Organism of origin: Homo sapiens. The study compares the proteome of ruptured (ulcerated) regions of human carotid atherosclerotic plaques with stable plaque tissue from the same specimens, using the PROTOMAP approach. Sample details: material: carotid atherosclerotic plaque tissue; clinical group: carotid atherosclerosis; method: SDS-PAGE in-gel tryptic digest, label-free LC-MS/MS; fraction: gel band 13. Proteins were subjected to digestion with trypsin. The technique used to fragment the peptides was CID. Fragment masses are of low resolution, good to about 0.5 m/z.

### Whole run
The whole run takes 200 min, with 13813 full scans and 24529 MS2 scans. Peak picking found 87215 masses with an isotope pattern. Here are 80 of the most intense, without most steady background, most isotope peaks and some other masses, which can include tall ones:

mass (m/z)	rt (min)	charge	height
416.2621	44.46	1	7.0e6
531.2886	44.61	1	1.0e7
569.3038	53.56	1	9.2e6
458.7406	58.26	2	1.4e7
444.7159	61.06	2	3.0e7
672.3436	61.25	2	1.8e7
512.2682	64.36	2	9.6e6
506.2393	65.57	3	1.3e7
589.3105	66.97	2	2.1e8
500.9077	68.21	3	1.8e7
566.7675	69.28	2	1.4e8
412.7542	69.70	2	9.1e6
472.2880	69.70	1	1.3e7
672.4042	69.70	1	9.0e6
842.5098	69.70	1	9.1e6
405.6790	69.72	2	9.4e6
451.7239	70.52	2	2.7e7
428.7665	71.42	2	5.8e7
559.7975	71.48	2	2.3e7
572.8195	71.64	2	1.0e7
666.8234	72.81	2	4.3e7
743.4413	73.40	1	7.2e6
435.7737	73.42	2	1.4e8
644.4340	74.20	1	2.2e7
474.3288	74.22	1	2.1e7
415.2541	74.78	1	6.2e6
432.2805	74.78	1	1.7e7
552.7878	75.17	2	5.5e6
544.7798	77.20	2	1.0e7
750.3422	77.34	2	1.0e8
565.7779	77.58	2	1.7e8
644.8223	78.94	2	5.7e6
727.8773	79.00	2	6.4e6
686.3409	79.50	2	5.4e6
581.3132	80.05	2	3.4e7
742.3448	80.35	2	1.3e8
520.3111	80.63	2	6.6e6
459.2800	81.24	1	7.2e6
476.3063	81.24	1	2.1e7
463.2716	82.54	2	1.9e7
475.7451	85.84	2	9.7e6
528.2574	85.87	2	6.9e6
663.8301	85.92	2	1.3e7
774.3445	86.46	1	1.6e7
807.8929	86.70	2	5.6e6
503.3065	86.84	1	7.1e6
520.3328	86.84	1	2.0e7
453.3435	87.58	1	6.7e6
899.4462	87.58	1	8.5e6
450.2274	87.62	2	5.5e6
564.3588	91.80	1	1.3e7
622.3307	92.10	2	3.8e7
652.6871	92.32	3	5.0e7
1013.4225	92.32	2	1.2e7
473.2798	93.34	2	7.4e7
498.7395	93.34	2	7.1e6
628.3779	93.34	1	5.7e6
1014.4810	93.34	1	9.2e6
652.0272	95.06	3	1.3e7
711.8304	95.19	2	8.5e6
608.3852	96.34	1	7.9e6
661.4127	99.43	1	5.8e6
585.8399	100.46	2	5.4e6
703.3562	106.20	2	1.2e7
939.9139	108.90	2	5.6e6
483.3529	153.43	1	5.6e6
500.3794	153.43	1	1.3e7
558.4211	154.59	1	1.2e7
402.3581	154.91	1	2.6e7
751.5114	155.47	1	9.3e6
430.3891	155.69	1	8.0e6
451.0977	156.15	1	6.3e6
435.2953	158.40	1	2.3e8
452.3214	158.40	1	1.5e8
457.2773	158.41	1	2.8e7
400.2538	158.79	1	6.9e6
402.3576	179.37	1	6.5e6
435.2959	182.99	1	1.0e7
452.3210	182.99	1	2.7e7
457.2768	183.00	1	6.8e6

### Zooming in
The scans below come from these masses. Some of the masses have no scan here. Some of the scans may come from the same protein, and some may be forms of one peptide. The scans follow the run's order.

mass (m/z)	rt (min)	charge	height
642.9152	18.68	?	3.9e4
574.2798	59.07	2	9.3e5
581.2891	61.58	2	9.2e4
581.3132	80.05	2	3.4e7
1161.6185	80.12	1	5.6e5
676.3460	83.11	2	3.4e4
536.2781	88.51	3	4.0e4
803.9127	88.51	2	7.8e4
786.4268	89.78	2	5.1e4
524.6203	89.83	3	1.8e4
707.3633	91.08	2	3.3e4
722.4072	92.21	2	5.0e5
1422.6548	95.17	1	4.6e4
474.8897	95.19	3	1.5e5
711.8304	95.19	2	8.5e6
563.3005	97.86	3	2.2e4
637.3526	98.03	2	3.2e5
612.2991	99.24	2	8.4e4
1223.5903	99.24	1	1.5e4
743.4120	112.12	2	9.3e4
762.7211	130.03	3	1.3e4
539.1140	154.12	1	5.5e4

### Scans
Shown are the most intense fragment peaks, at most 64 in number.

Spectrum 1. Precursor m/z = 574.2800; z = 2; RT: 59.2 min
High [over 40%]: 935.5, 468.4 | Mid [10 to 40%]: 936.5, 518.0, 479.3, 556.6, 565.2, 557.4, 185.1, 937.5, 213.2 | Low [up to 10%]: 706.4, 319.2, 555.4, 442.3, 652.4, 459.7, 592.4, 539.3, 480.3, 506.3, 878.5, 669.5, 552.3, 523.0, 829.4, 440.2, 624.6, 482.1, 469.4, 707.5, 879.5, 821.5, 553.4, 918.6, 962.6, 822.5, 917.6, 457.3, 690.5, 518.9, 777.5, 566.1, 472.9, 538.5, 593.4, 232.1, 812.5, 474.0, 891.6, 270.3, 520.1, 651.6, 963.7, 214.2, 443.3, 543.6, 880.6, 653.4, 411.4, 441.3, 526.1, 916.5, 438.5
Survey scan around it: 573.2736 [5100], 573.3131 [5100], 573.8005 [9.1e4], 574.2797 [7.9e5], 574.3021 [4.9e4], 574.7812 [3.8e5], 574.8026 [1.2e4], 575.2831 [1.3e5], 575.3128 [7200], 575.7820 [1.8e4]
Proposed peptides:
1. LVGGDNLC(cam)SGR (0.99)
Peak assignments:
185.1 → a2
213.2 → b2
319.2 → y3
442.3 → b5
443.3 → b5 M+1
468.4 → y9++
479.3 → y4
480.3 → y4 M+1
518.0 → y10++
539.3 → b6-NH3
565.2 → precursor-H2O++
592.4 → y5
593.4 → y5 M+1
652.4 → b7-NH3
653.4 → b7-NH3 M+1
669.5 → b7
706.4 → y6
707.5 → y6 M+1
821.5 → y7
829.4 → b8
878.5 → y8
879.5 → y8 M+1
916.5 → b9
917.6 → y9-H2O
935.5 → y9
936.5 → y9 M+1

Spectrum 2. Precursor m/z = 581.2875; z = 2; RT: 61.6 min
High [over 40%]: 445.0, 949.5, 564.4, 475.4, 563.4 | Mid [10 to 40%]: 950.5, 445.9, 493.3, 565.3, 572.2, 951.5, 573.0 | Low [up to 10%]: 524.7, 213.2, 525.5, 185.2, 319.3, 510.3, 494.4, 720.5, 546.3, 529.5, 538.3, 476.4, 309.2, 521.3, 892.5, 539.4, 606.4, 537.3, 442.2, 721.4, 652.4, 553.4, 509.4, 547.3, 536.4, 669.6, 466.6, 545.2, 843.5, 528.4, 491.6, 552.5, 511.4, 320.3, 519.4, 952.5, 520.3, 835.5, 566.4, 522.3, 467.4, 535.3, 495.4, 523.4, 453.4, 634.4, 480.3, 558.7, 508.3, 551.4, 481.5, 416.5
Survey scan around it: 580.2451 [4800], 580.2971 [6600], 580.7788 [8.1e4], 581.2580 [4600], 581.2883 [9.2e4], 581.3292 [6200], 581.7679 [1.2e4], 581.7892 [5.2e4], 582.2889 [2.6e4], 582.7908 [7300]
Compared with scan 1, the neutral mass is about 14.02 Da heavier. Recurring here: that scan's b2, b5, b7 and y3. Moved by the same mass: scan 1's b8 to 843.5, y4 to 493.3, y5 to 606.4, y6 to 720.5, y7 to 835.5.
Proposed peptides:
1. LVGGDNLC(pam)SGR (0.90)
Peak assignments:
185.2 → a2
213.2 → b2
309.2 → b4-H2O
319.3 → y3
442.2 → b5
475.4 → y9++
493.3 → y4
494.4 → y4 M+1
524.7 → y10++
538.3 → b6-H2O
572.2 → precursor-H2O++
606.4 → y5
652.4 → b7-NH3
669.6 → b7
720.5 → y6
835.5 → y7
843.5 → b8
892.5 → y8
949.5 → y9
950.5 → y9 M+1

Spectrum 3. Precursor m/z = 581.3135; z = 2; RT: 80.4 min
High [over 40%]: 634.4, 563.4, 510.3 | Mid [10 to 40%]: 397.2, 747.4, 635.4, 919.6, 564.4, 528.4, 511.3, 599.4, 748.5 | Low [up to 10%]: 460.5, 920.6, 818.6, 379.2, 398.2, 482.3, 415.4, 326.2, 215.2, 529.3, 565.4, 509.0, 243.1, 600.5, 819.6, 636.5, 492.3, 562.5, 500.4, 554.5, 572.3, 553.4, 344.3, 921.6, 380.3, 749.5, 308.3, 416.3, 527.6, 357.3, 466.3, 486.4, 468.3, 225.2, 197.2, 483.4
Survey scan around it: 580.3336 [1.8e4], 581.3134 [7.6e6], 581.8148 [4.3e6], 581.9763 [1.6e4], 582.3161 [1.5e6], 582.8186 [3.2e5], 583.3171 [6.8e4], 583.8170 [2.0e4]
Proposed peptides:
1. EITALAPSTMK (0.99)
Peak assignments:
215.2 → a2
225.2 → b2-H2O
243.1 → b2
326.2 → b3-H2O
344.3 → b3
379.2 → y3
380.3 → y3 M+1
397.2 → b4-H2O
415.4 → b4
416.3 → b4 M+1
460.5 → y9++
466.3 → y4
500.4 → a5
510.3 → b5-H2O
511.3 → b5-H2O M+1
528.4 → b5
529.3 → b5 M+1
563.4 → y5
564.4 → y5 M+1
572.3 → precursor-H2O++
599.4 → b6
600.5 → b6 M+1
634.4 → y6
635.4 → y6 M+1
747.4 → y7
748.5 → y7 M+1
818.6 → y8
819.6 → y8 M+1
919.6 → y9
920.6 → y9 M+1

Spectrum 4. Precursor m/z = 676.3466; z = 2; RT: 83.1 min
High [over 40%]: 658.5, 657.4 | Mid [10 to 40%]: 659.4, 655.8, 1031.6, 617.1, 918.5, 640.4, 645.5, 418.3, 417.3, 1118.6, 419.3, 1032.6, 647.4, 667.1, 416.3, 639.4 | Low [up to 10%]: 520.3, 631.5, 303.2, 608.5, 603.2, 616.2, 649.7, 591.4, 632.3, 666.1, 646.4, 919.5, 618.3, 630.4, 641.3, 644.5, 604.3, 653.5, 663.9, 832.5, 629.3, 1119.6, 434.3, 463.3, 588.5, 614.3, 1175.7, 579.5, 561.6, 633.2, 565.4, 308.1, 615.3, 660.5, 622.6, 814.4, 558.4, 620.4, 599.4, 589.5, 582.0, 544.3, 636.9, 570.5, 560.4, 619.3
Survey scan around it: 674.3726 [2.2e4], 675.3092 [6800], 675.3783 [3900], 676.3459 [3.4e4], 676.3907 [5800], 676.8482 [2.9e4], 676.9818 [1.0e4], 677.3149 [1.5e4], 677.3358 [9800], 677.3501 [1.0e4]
Proposed peptides:
1. KDLYANNVLSGGT (0.99)
Peak assignments:
303.2 → y4-H2O
416.3 → y5-H2O
434.3 → y5
520.3 → b4
591.4 → b5
617.1 → b12++
629.3 → y7-H2O
630.4 → y7-NH3
647.4 → y7
814.4 → y9-H2O
832.5 → y9
918.5 → b8
919.5 → b8 M+1
1031.6 → b9
1032.6 → b9 M+1
1118.6 → b10
1119.6 → b10 M+1
1175.7 → b11

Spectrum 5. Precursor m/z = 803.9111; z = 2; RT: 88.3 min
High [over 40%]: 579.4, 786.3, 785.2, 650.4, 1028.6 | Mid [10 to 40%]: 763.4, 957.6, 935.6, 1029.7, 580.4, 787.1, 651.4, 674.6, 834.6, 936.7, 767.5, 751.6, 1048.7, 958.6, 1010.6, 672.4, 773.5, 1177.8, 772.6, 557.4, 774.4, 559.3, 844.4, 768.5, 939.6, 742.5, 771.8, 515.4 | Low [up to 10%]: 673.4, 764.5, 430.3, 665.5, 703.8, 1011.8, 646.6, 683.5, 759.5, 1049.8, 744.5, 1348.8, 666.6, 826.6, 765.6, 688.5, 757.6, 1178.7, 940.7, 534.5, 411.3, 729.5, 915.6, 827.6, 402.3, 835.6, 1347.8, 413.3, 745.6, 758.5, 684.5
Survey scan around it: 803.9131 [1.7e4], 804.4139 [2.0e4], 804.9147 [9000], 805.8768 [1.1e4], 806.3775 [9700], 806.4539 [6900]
Proposed peptides:
1. MQK(ac)EITALAPSTM(ox)K (0.85)
2. MQK(ac)EITALAP(ox)STMK (0.05)
These differ only in where the modification sits.
Peak assignments (first sequence):
402.3 → a3
413.3 → b3-NH3
430.3 → b3
559.3 → b4
579.4 → y5
580.4 → y5 M+1
650.4 → y6
651.4 → y6 M+1
665.5 → y12-H2O++
672.4 → b5
674.6 → y12++
729.5 → y13-H2O++
763.4 → y7
764.5 → y7 M+1
773.5 → b6
826.6 → b7-H2O
834.6 → y8
835.6 → y8 M+1
844.4 → b7
935.6 → y9
936.7 → y9 M+1
939.6 → b8-H2O
957.6 → b8
958.6 → b8 M+1
1010.6 → b9-H2O
1011.8 → b9-H2O M+1
1028.6 → b9
1029.7 → b9 M+1
1048.7 → y10
1049.8 → y10 M+1
1177.8 → y11
1178.7 → y11 M+1
1347.8 → y12

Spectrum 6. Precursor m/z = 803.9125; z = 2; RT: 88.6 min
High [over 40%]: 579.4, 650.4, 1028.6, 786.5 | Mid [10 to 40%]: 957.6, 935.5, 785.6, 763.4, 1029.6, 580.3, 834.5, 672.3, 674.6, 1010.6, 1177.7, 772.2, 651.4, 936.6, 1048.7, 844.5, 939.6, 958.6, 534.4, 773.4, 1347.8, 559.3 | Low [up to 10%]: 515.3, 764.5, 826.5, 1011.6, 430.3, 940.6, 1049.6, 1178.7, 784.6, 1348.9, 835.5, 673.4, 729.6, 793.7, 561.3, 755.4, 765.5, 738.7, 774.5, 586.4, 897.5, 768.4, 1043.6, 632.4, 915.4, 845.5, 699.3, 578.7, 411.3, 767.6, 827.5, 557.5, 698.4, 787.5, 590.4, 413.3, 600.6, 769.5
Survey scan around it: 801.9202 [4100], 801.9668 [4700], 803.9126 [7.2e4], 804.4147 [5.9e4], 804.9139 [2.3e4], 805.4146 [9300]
The same precursor as scan 5 and at about the same time. Shared peaks include scan 5's y6, y7, y8, y9, y10, y11, y12 and y12++.
Proposed peptides:
1. MQK(ac)EITALAPSTM(ox)K (0.85)
Peak assignments:
413.3 → b3-NH3
430.3 → b3
559.3 → b4
561.3 → y5-H2O
579.4 → y5
580.3 → y5 M+1
632.4 → y6-H2O
650.4 → y6
651.4 → y6 M+1
672.3 → b5
673.4 → b5 M+1
674.6 → y12++
738.7 → y13++
755.4 → b6-H2O
763.4 → y7
764.5 → y7 M+1
773.4 → b6
774.5 → b6 M+1
826.5 → b7-H2O
834.5 → y8
835.5 → y8 M+1
844.5 → b7
845.5 → b7 M+1
935.5 → y9
936.6 → y9 M+1
939.6 → b8-H2O
957.6 → b8
958.6 → b8 M+1
1010.6 → b9-H2O
1011.6 → b9-H2O M+1
1028.6 → b9
1029.6 → b9 M+1
1048.7 → y10
1049.6 → y10 M+1
1177.7 → y11
1178.7 → y11 M+1
1347.8 → y12
1348.9 → y12 M+1

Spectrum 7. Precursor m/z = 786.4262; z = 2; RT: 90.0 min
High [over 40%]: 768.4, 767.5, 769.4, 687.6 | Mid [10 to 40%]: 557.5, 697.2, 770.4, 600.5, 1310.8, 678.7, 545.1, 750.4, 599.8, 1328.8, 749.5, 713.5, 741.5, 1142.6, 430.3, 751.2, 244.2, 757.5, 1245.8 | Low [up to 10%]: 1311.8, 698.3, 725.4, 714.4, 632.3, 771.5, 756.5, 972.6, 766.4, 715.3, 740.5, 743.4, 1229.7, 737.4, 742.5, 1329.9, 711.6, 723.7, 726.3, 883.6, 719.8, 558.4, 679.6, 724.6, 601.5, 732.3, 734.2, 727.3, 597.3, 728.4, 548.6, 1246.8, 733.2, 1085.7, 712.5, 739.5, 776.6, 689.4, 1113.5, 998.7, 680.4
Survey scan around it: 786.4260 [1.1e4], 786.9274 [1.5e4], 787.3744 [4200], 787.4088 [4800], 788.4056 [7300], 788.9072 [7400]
Proposed peptides:
1. VVQC(cam)SDLGLK(ac)SVPK (0.90)
Peak assignments:
244.2 → y2
430.3 → y4
600.5 → y5
601.5 → y5 M+1
687.6 → y12++
689.4 → b6
713.5 → y6
883.6 → y8
972.6 → b9
998.7 → y9
1085.7 → y10
1142.6 → b10
1229.7 → b11
1245.8 → y11
1246.8 → y11 M+1
1310.8 → b12-H2O
1311.8 → b12-H2O M+1
1328.8 → b12
1329.9 → b12 M+1

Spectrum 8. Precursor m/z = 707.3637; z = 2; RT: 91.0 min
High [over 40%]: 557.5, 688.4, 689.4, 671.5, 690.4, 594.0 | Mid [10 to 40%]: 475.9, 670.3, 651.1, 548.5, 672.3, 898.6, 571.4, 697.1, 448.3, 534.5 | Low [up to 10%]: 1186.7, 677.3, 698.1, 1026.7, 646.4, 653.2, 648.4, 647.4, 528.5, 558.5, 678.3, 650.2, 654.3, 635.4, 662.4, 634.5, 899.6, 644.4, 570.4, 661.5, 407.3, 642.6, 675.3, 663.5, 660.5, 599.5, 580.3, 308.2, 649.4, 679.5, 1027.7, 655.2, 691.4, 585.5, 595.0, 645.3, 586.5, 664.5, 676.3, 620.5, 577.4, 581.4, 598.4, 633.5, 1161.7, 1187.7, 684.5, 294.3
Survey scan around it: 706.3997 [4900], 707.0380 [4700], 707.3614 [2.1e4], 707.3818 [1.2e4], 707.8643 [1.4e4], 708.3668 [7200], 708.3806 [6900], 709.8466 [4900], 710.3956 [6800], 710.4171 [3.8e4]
Proposed peptides:
1. INC(cam)QGK(ac)TYLFK (0.75)
Peak assignments:
294.3 → y2
407.3 → y3
570.4 → y4
594.0 → y9++
651.1 → y10++
671.5 → y5
672.3 → y5 M+1
898.6 → y7
899.6 → y7 M+1
1026.7 → y8
1027.7 → y8 M+1
1186.7 → y9
1187.7 → y9 M+1

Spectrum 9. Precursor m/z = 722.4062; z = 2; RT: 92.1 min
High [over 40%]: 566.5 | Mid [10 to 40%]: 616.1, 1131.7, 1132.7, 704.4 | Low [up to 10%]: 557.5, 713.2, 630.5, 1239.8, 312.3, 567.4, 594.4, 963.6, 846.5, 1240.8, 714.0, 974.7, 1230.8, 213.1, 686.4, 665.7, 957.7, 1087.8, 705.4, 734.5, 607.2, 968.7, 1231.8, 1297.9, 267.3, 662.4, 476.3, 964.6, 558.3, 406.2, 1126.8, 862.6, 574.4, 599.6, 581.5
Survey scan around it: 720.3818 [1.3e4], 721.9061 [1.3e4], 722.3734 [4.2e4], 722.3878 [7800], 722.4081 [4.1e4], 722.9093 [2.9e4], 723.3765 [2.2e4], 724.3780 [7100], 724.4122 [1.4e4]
Proposed peptides:
1. LATALQKLEEAEK (0.90)
2. LVVPATQC(cam)GSLIGK at M+1 (0.05)
Different peptides fit this precursor.
Peak assignments (first sequence):
630.5 → y11++
846.5 → y7

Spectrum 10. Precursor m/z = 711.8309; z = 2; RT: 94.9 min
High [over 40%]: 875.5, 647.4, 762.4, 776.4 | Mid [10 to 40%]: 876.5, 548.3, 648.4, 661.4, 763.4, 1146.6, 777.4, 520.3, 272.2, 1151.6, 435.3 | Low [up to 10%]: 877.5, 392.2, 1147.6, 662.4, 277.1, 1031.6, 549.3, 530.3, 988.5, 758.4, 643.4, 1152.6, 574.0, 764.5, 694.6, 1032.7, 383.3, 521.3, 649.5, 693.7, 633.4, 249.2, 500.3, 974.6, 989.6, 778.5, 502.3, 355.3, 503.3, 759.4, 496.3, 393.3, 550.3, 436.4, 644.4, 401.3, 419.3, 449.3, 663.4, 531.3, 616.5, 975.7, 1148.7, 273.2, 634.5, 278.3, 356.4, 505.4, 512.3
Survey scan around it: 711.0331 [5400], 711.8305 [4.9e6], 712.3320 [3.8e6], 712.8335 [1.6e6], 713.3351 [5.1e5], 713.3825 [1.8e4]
Proposed peptides:
1. FEDGVLDPDYPR (0.99)
Peak assignments:
249.2 → a2
272.2 → y2
277.1 → b2
392.2 → b3
393.3 → b3 M+1
435.3 → y3
436.4 → y3 M+1
520.3 → a5
530.3 → b5-H2O
531.3 → b5-H2O M+1
548.3 → b5
549.3 → b5 M+1
550.3 → y4
574.0 → y10++
633.4 → a6
643.4 → b6-H2O
647.4 → y5
648.4 → y5 M+1
661.4 → b6
662.4 → b6 M+1
758.4 → b7-H2O
762.4 → y6
763.4 → y6 M+1
776.4 → b7
777.4 → b7 M+1
875.5 → y7
876.5 → y7 M+1
974.6 → y8
975.7 → y8 M+1
988.5 → b9
989.6 → b9 M+1
1031.6 → y9
1032.7 → y9 M+1
1146.6 → y10
1147.6 → y10 M+1
1151.6 → b10
1152.6 → b10 M+1

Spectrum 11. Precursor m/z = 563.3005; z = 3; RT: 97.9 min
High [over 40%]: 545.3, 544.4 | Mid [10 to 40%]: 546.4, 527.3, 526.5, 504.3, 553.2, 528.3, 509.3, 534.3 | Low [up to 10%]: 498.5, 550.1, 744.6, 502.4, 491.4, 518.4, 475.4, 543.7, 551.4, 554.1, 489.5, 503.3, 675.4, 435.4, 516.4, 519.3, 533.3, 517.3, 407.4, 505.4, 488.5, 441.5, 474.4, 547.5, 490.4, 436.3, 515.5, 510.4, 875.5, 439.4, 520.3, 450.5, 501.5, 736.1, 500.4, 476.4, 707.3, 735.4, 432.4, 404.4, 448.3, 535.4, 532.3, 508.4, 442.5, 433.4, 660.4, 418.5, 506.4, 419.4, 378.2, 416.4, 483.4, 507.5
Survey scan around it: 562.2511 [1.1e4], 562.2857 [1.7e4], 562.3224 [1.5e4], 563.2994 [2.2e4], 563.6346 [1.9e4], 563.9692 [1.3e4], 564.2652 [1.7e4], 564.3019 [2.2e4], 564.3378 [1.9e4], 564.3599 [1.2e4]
Proposed peptides: unknown

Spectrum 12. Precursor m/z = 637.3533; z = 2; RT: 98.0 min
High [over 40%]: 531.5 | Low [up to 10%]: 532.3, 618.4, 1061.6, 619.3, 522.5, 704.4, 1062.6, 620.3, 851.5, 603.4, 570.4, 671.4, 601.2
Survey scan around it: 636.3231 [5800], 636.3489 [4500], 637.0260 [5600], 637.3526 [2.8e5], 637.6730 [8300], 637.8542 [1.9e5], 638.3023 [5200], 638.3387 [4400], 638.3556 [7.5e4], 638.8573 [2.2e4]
Proposed peptides:
1. VIPLFTPQC(pam)GK (0.35)
Peak assignments:
522.5 → y9-H2O++
531.5 → y9++
570.4 → b5
603.4 → y5
671.4 → b6
704.4 → y6
851.5 → y7
1061.6 → y9
1062.6 → y9 M+1

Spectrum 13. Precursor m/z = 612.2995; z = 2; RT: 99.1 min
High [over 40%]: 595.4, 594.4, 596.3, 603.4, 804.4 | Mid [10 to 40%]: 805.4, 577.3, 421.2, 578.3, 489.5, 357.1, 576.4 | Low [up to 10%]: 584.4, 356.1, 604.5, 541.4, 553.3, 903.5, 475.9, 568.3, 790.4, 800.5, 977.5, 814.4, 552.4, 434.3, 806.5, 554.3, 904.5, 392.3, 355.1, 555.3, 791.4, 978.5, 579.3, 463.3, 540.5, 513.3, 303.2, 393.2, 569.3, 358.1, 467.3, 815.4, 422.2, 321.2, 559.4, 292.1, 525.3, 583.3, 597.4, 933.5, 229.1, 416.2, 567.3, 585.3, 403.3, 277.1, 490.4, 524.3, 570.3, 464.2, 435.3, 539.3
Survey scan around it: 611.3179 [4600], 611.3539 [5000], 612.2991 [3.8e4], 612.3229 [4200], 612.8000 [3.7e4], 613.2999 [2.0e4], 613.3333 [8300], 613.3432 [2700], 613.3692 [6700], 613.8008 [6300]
Relative to scan 4, this peptide measures about 128.09 Da lighter. Shared peaks include that scan's y5. Moved by the same mass: scan 4's b4 to 392.3 (b3 here), b5 to 463.3 (b4 here), b8 to 790.4 (b7 here), b9 to 903.5 (b8 here).
Proposed peptides:
1. DLYANNVLSGGT (0.70)
Peak assignments:
229.1 → b2
303.2 → y4-H2O
321.2 → y4
392.3 → b3
416.2 → y5-H2O
434.3 → y5
463.3 → b4
559.4 → b5-H2O
577.3 → b5
603.4 → precursor-H2O++
790.4 → b7
814.4 → y9-H2O
903.5 → b8
977.5 → y10-H2O

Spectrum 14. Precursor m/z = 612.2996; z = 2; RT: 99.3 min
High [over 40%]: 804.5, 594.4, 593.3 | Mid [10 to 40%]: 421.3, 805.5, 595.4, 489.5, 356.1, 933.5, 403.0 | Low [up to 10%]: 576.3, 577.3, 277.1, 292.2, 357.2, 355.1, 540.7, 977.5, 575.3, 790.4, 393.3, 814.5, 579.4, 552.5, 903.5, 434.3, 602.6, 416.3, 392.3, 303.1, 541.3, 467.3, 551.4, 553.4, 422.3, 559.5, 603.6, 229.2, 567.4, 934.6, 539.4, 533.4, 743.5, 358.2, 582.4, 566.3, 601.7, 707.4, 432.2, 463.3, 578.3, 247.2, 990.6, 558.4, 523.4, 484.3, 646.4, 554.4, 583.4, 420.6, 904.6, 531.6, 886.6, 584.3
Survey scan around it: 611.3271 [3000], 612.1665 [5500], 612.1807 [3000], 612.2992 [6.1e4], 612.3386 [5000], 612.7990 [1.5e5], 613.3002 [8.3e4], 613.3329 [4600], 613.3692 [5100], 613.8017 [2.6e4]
Compared with scan 4, the neutral mass is about 128.09 Da lighter. Shared peaks include that scan's y5. Moved by the same mass: that scan's b4 to 392.3 (b3 here), b5 to 463.3 (b4 here), b8 to 790.4 (b7 here), b9 to 903.5 (b8 here), b10 to 990.6 (b9 here).
Proposed peptides:
1. DLYANNVLSGGT (0.90)
Peak assignments:
229.2 → b2
303.1 → y4-H2O
392.3 → b3
416.3 → y5-H2O
434.3 → y5
463.3 → b4
533.4 → y6
743.5 → y8-H2O
790.4 → b7
814.5 → y9-H2O
886.6 → b8-NH3
903.5 → b8
904.6 → b8 M+1
977.5 → y10-H2O
990.6 → b9

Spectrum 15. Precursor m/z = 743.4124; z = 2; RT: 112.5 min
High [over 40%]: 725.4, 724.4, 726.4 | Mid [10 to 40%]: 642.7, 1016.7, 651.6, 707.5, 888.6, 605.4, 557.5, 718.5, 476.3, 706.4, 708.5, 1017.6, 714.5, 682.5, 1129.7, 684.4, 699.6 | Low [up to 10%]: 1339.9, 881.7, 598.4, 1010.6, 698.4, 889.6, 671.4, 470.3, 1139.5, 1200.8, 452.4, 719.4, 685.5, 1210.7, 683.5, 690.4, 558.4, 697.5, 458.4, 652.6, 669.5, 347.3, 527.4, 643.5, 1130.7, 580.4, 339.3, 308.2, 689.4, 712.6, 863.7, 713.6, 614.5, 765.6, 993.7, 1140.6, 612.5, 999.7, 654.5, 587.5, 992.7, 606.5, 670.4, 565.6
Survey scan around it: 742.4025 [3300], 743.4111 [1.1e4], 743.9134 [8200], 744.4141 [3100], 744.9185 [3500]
Proposed peptides:
1. LATALQK(ac)LEEAEK (0.90)
Peak assignments:
339.3 → b4-H2O
347.3 → y3
452.4 → b5-H2O
458.4 → y4-H2O
470.3 → b5
476.3 → y4
565.6 → y9++
580.4 → b6-H2O
598.4 → b6
605.4 → y5
606.5 → y5 M+1
642.7 → y11-H2O++
651.6 → y11++
718.5 → y6
719.4 → y6 M+1
863.7 → b8-H2O
881.7 → b8
888.6 → y7
889.6 → y7 M+1
992.7 → b9-H2O
993.7 → b9-NH3
999.7 → y8-NH3
1010.6 → b9
1016.7 → y8
1017.6 → y8 M+1
1129.7 → y9
1130.7 → y9 M+1
1200.8 → y10
1210.7 → b11
1339.9 → b12

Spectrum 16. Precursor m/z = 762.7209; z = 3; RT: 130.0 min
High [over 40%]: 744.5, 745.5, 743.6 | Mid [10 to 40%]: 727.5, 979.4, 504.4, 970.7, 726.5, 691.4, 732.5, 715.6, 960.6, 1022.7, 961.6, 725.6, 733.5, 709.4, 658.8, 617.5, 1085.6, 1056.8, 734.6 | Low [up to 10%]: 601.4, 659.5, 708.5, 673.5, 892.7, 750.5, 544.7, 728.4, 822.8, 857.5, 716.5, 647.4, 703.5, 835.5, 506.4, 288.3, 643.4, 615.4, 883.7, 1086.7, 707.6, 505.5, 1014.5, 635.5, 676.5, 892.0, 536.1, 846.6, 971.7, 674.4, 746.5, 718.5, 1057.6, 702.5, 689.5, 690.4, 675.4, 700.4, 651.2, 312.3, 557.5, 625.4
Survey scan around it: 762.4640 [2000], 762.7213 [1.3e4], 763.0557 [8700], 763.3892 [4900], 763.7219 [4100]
Proposed peptides:
1. EISPDTTLLDLQNNDISELR (0.99)
Peak assignments:
288.3 → y2
312.3 → b3-H2O
504.4 → y4
505.5 → y4 M+1
601.4 → y10++
615.4 → a6
617.5 → y5
625.4 → b6-H2O
643.4 → b6
658.8 → y11++
715.6 → y12++
726.5 → b7-H2O
732.5 → y6
744.5 → b7
822.8 → y14++
835.5 → b15++
846.6 → y7
857.5 → b8
960.6 → y8
970.7 → b9
971.7 → b9 M+1
979.4 → y17++
1022.7 → y18++
1056.8 → b19++
1085.6 → b10
1086.7 → b10 M+1

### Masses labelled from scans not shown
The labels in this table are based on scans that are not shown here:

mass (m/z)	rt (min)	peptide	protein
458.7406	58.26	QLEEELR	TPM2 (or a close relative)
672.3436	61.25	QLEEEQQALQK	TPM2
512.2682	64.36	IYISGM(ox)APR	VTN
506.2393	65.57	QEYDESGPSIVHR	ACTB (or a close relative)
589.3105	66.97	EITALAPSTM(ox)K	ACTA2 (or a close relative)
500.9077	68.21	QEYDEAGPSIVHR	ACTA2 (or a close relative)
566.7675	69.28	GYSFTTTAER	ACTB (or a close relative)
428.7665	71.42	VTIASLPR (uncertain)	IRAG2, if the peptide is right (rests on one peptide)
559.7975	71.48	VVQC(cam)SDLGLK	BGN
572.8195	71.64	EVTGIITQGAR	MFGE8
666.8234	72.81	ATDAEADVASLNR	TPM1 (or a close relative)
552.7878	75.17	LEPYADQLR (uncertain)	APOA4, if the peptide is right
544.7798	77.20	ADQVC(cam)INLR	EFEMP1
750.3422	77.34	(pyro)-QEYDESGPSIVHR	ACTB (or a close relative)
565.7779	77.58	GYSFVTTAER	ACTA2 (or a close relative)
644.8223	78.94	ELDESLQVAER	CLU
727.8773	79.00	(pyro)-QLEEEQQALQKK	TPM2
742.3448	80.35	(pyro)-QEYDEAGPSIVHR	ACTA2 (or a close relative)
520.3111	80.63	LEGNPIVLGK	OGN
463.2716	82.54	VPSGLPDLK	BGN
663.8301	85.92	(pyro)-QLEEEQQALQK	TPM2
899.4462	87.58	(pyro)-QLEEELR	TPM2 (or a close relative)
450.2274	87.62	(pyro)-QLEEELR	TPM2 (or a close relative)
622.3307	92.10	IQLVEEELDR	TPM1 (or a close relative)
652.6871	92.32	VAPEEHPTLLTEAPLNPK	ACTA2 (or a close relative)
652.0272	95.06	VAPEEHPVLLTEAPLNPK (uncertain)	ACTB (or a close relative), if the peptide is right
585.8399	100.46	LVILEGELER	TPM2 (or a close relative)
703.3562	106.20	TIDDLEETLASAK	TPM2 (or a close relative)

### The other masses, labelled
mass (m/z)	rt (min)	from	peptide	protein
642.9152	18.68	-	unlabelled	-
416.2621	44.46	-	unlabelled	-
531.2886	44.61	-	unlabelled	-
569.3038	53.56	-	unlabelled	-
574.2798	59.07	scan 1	LVGGDNLC(cam)SGR	CD5L
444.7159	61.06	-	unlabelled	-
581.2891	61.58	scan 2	LVGGDNLC(pam)SGR	CD5L
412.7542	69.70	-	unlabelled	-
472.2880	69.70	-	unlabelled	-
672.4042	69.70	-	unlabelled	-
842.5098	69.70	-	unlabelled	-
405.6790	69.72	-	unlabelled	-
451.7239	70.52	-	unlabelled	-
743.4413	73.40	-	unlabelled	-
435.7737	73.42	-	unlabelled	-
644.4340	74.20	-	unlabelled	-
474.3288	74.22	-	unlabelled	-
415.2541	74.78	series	likely a PEG-type polymer or detergent, in a series 44.026 Da apart in neutral mass	-
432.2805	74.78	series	likely a PEG-type polymer or detergent, in a series 44.026 Da apart in neutral mass	-
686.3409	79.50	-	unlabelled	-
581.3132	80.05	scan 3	EITALAPSTMK	ACTA2 (or a close relative)
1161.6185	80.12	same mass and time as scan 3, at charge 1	EITALAPSTMK	ACTA2 (or a close relative)
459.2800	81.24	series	likely a PEG-type polymer or detergent, in a series 44.026 Da apart in neutral mass	-
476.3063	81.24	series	likely a PEG-type polymer or detergent, in a series 44.026 Da apart in neutral mass	-
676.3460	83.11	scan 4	KDLYANNVLSGGT	ACTA2 (or a close relative)
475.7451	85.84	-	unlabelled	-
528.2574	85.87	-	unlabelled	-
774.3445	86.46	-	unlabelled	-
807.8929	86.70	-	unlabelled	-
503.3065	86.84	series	likely a PEG-type polymer or detergent, in a series 44.026 Da apart in neutral mass	-
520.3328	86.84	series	likely a PEG-type polymer or detergent, in a series 44.026 Da apart in neutral mass	-
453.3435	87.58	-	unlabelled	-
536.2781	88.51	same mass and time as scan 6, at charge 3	MQK(ac)EITALAPSTM(ox)K	ACTA2 (or a close relative)
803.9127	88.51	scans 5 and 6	MQK(ac)EITALAPSTM(ox)K	ACTA2 (or a close relative)
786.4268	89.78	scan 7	VVQC(cam)SDLGLK(ac)SVPK	BGN
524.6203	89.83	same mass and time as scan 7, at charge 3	VVQC(cam)SDLGLK(ac)SVPK	BGN
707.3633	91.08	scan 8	INC(cam)QGK(ac)TYLFK (uncertain)	VTN, if the peptide is right
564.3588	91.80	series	likely a PEG-type polymer or detergent, in a series 44.026 Da apart in neutral mass	-
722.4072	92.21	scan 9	LATALQKLEEAEK	TPM1 (or a close relative)
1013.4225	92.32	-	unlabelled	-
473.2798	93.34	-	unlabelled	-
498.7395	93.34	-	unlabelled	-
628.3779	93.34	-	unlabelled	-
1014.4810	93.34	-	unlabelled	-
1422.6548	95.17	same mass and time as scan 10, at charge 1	FEDGVLDPDYPR	VTN
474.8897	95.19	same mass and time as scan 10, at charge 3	FEDGVLDPDYPR	VTN
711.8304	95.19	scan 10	FEDGVLDPDYPR	VTN
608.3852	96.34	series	likely a PEG-type polymer or detergent, in a series 44.026 Da apart in neutral mass	-
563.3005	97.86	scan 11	unlabelled	-
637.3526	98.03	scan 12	VIPLFTPQC(pam)GK (only a guess)	ADH1B (or a close relative), if the peptide is right
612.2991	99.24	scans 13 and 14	DLYANNVLSGGT	ACTA2 (or a close relative)
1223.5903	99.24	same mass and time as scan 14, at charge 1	DLYANNVLSGGT	ACTA2 (or a close relative)
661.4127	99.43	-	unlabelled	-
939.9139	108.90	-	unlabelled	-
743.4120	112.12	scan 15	LATALQK(ac)LEEAEK	TPM1 (or a close relative)
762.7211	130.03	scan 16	EISPDTTLLDLQNNDISELR	BGN
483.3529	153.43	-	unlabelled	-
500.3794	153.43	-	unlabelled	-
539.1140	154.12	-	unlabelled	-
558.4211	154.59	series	likely a PEG-type polymer or detergent, in a series 44.026 Da apart in neutral mass	-
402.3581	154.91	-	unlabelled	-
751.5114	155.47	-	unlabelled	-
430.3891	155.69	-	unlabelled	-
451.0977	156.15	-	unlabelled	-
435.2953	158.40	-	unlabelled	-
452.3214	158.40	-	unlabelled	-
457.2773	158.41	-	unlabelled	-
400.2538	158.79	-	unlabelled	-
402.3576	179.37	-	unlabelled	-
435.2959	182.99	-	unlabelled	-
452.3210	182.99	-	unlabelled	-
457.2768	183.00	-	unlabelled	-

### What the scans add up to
- Scans 3, 4, 5, 6 and 14: 4 peptides of Actin, aortic smooth muscle (ACTA2, P62736). These scans cover residues 293-305 and 315-328 of its 377 residues. Each could also come from a close relative. Scan 13 may belong here too.
- Scans 7 and 16: 2 peptides of Biglycan (BGN, P21810). These scans cover residues 73-106 of its 368 residues.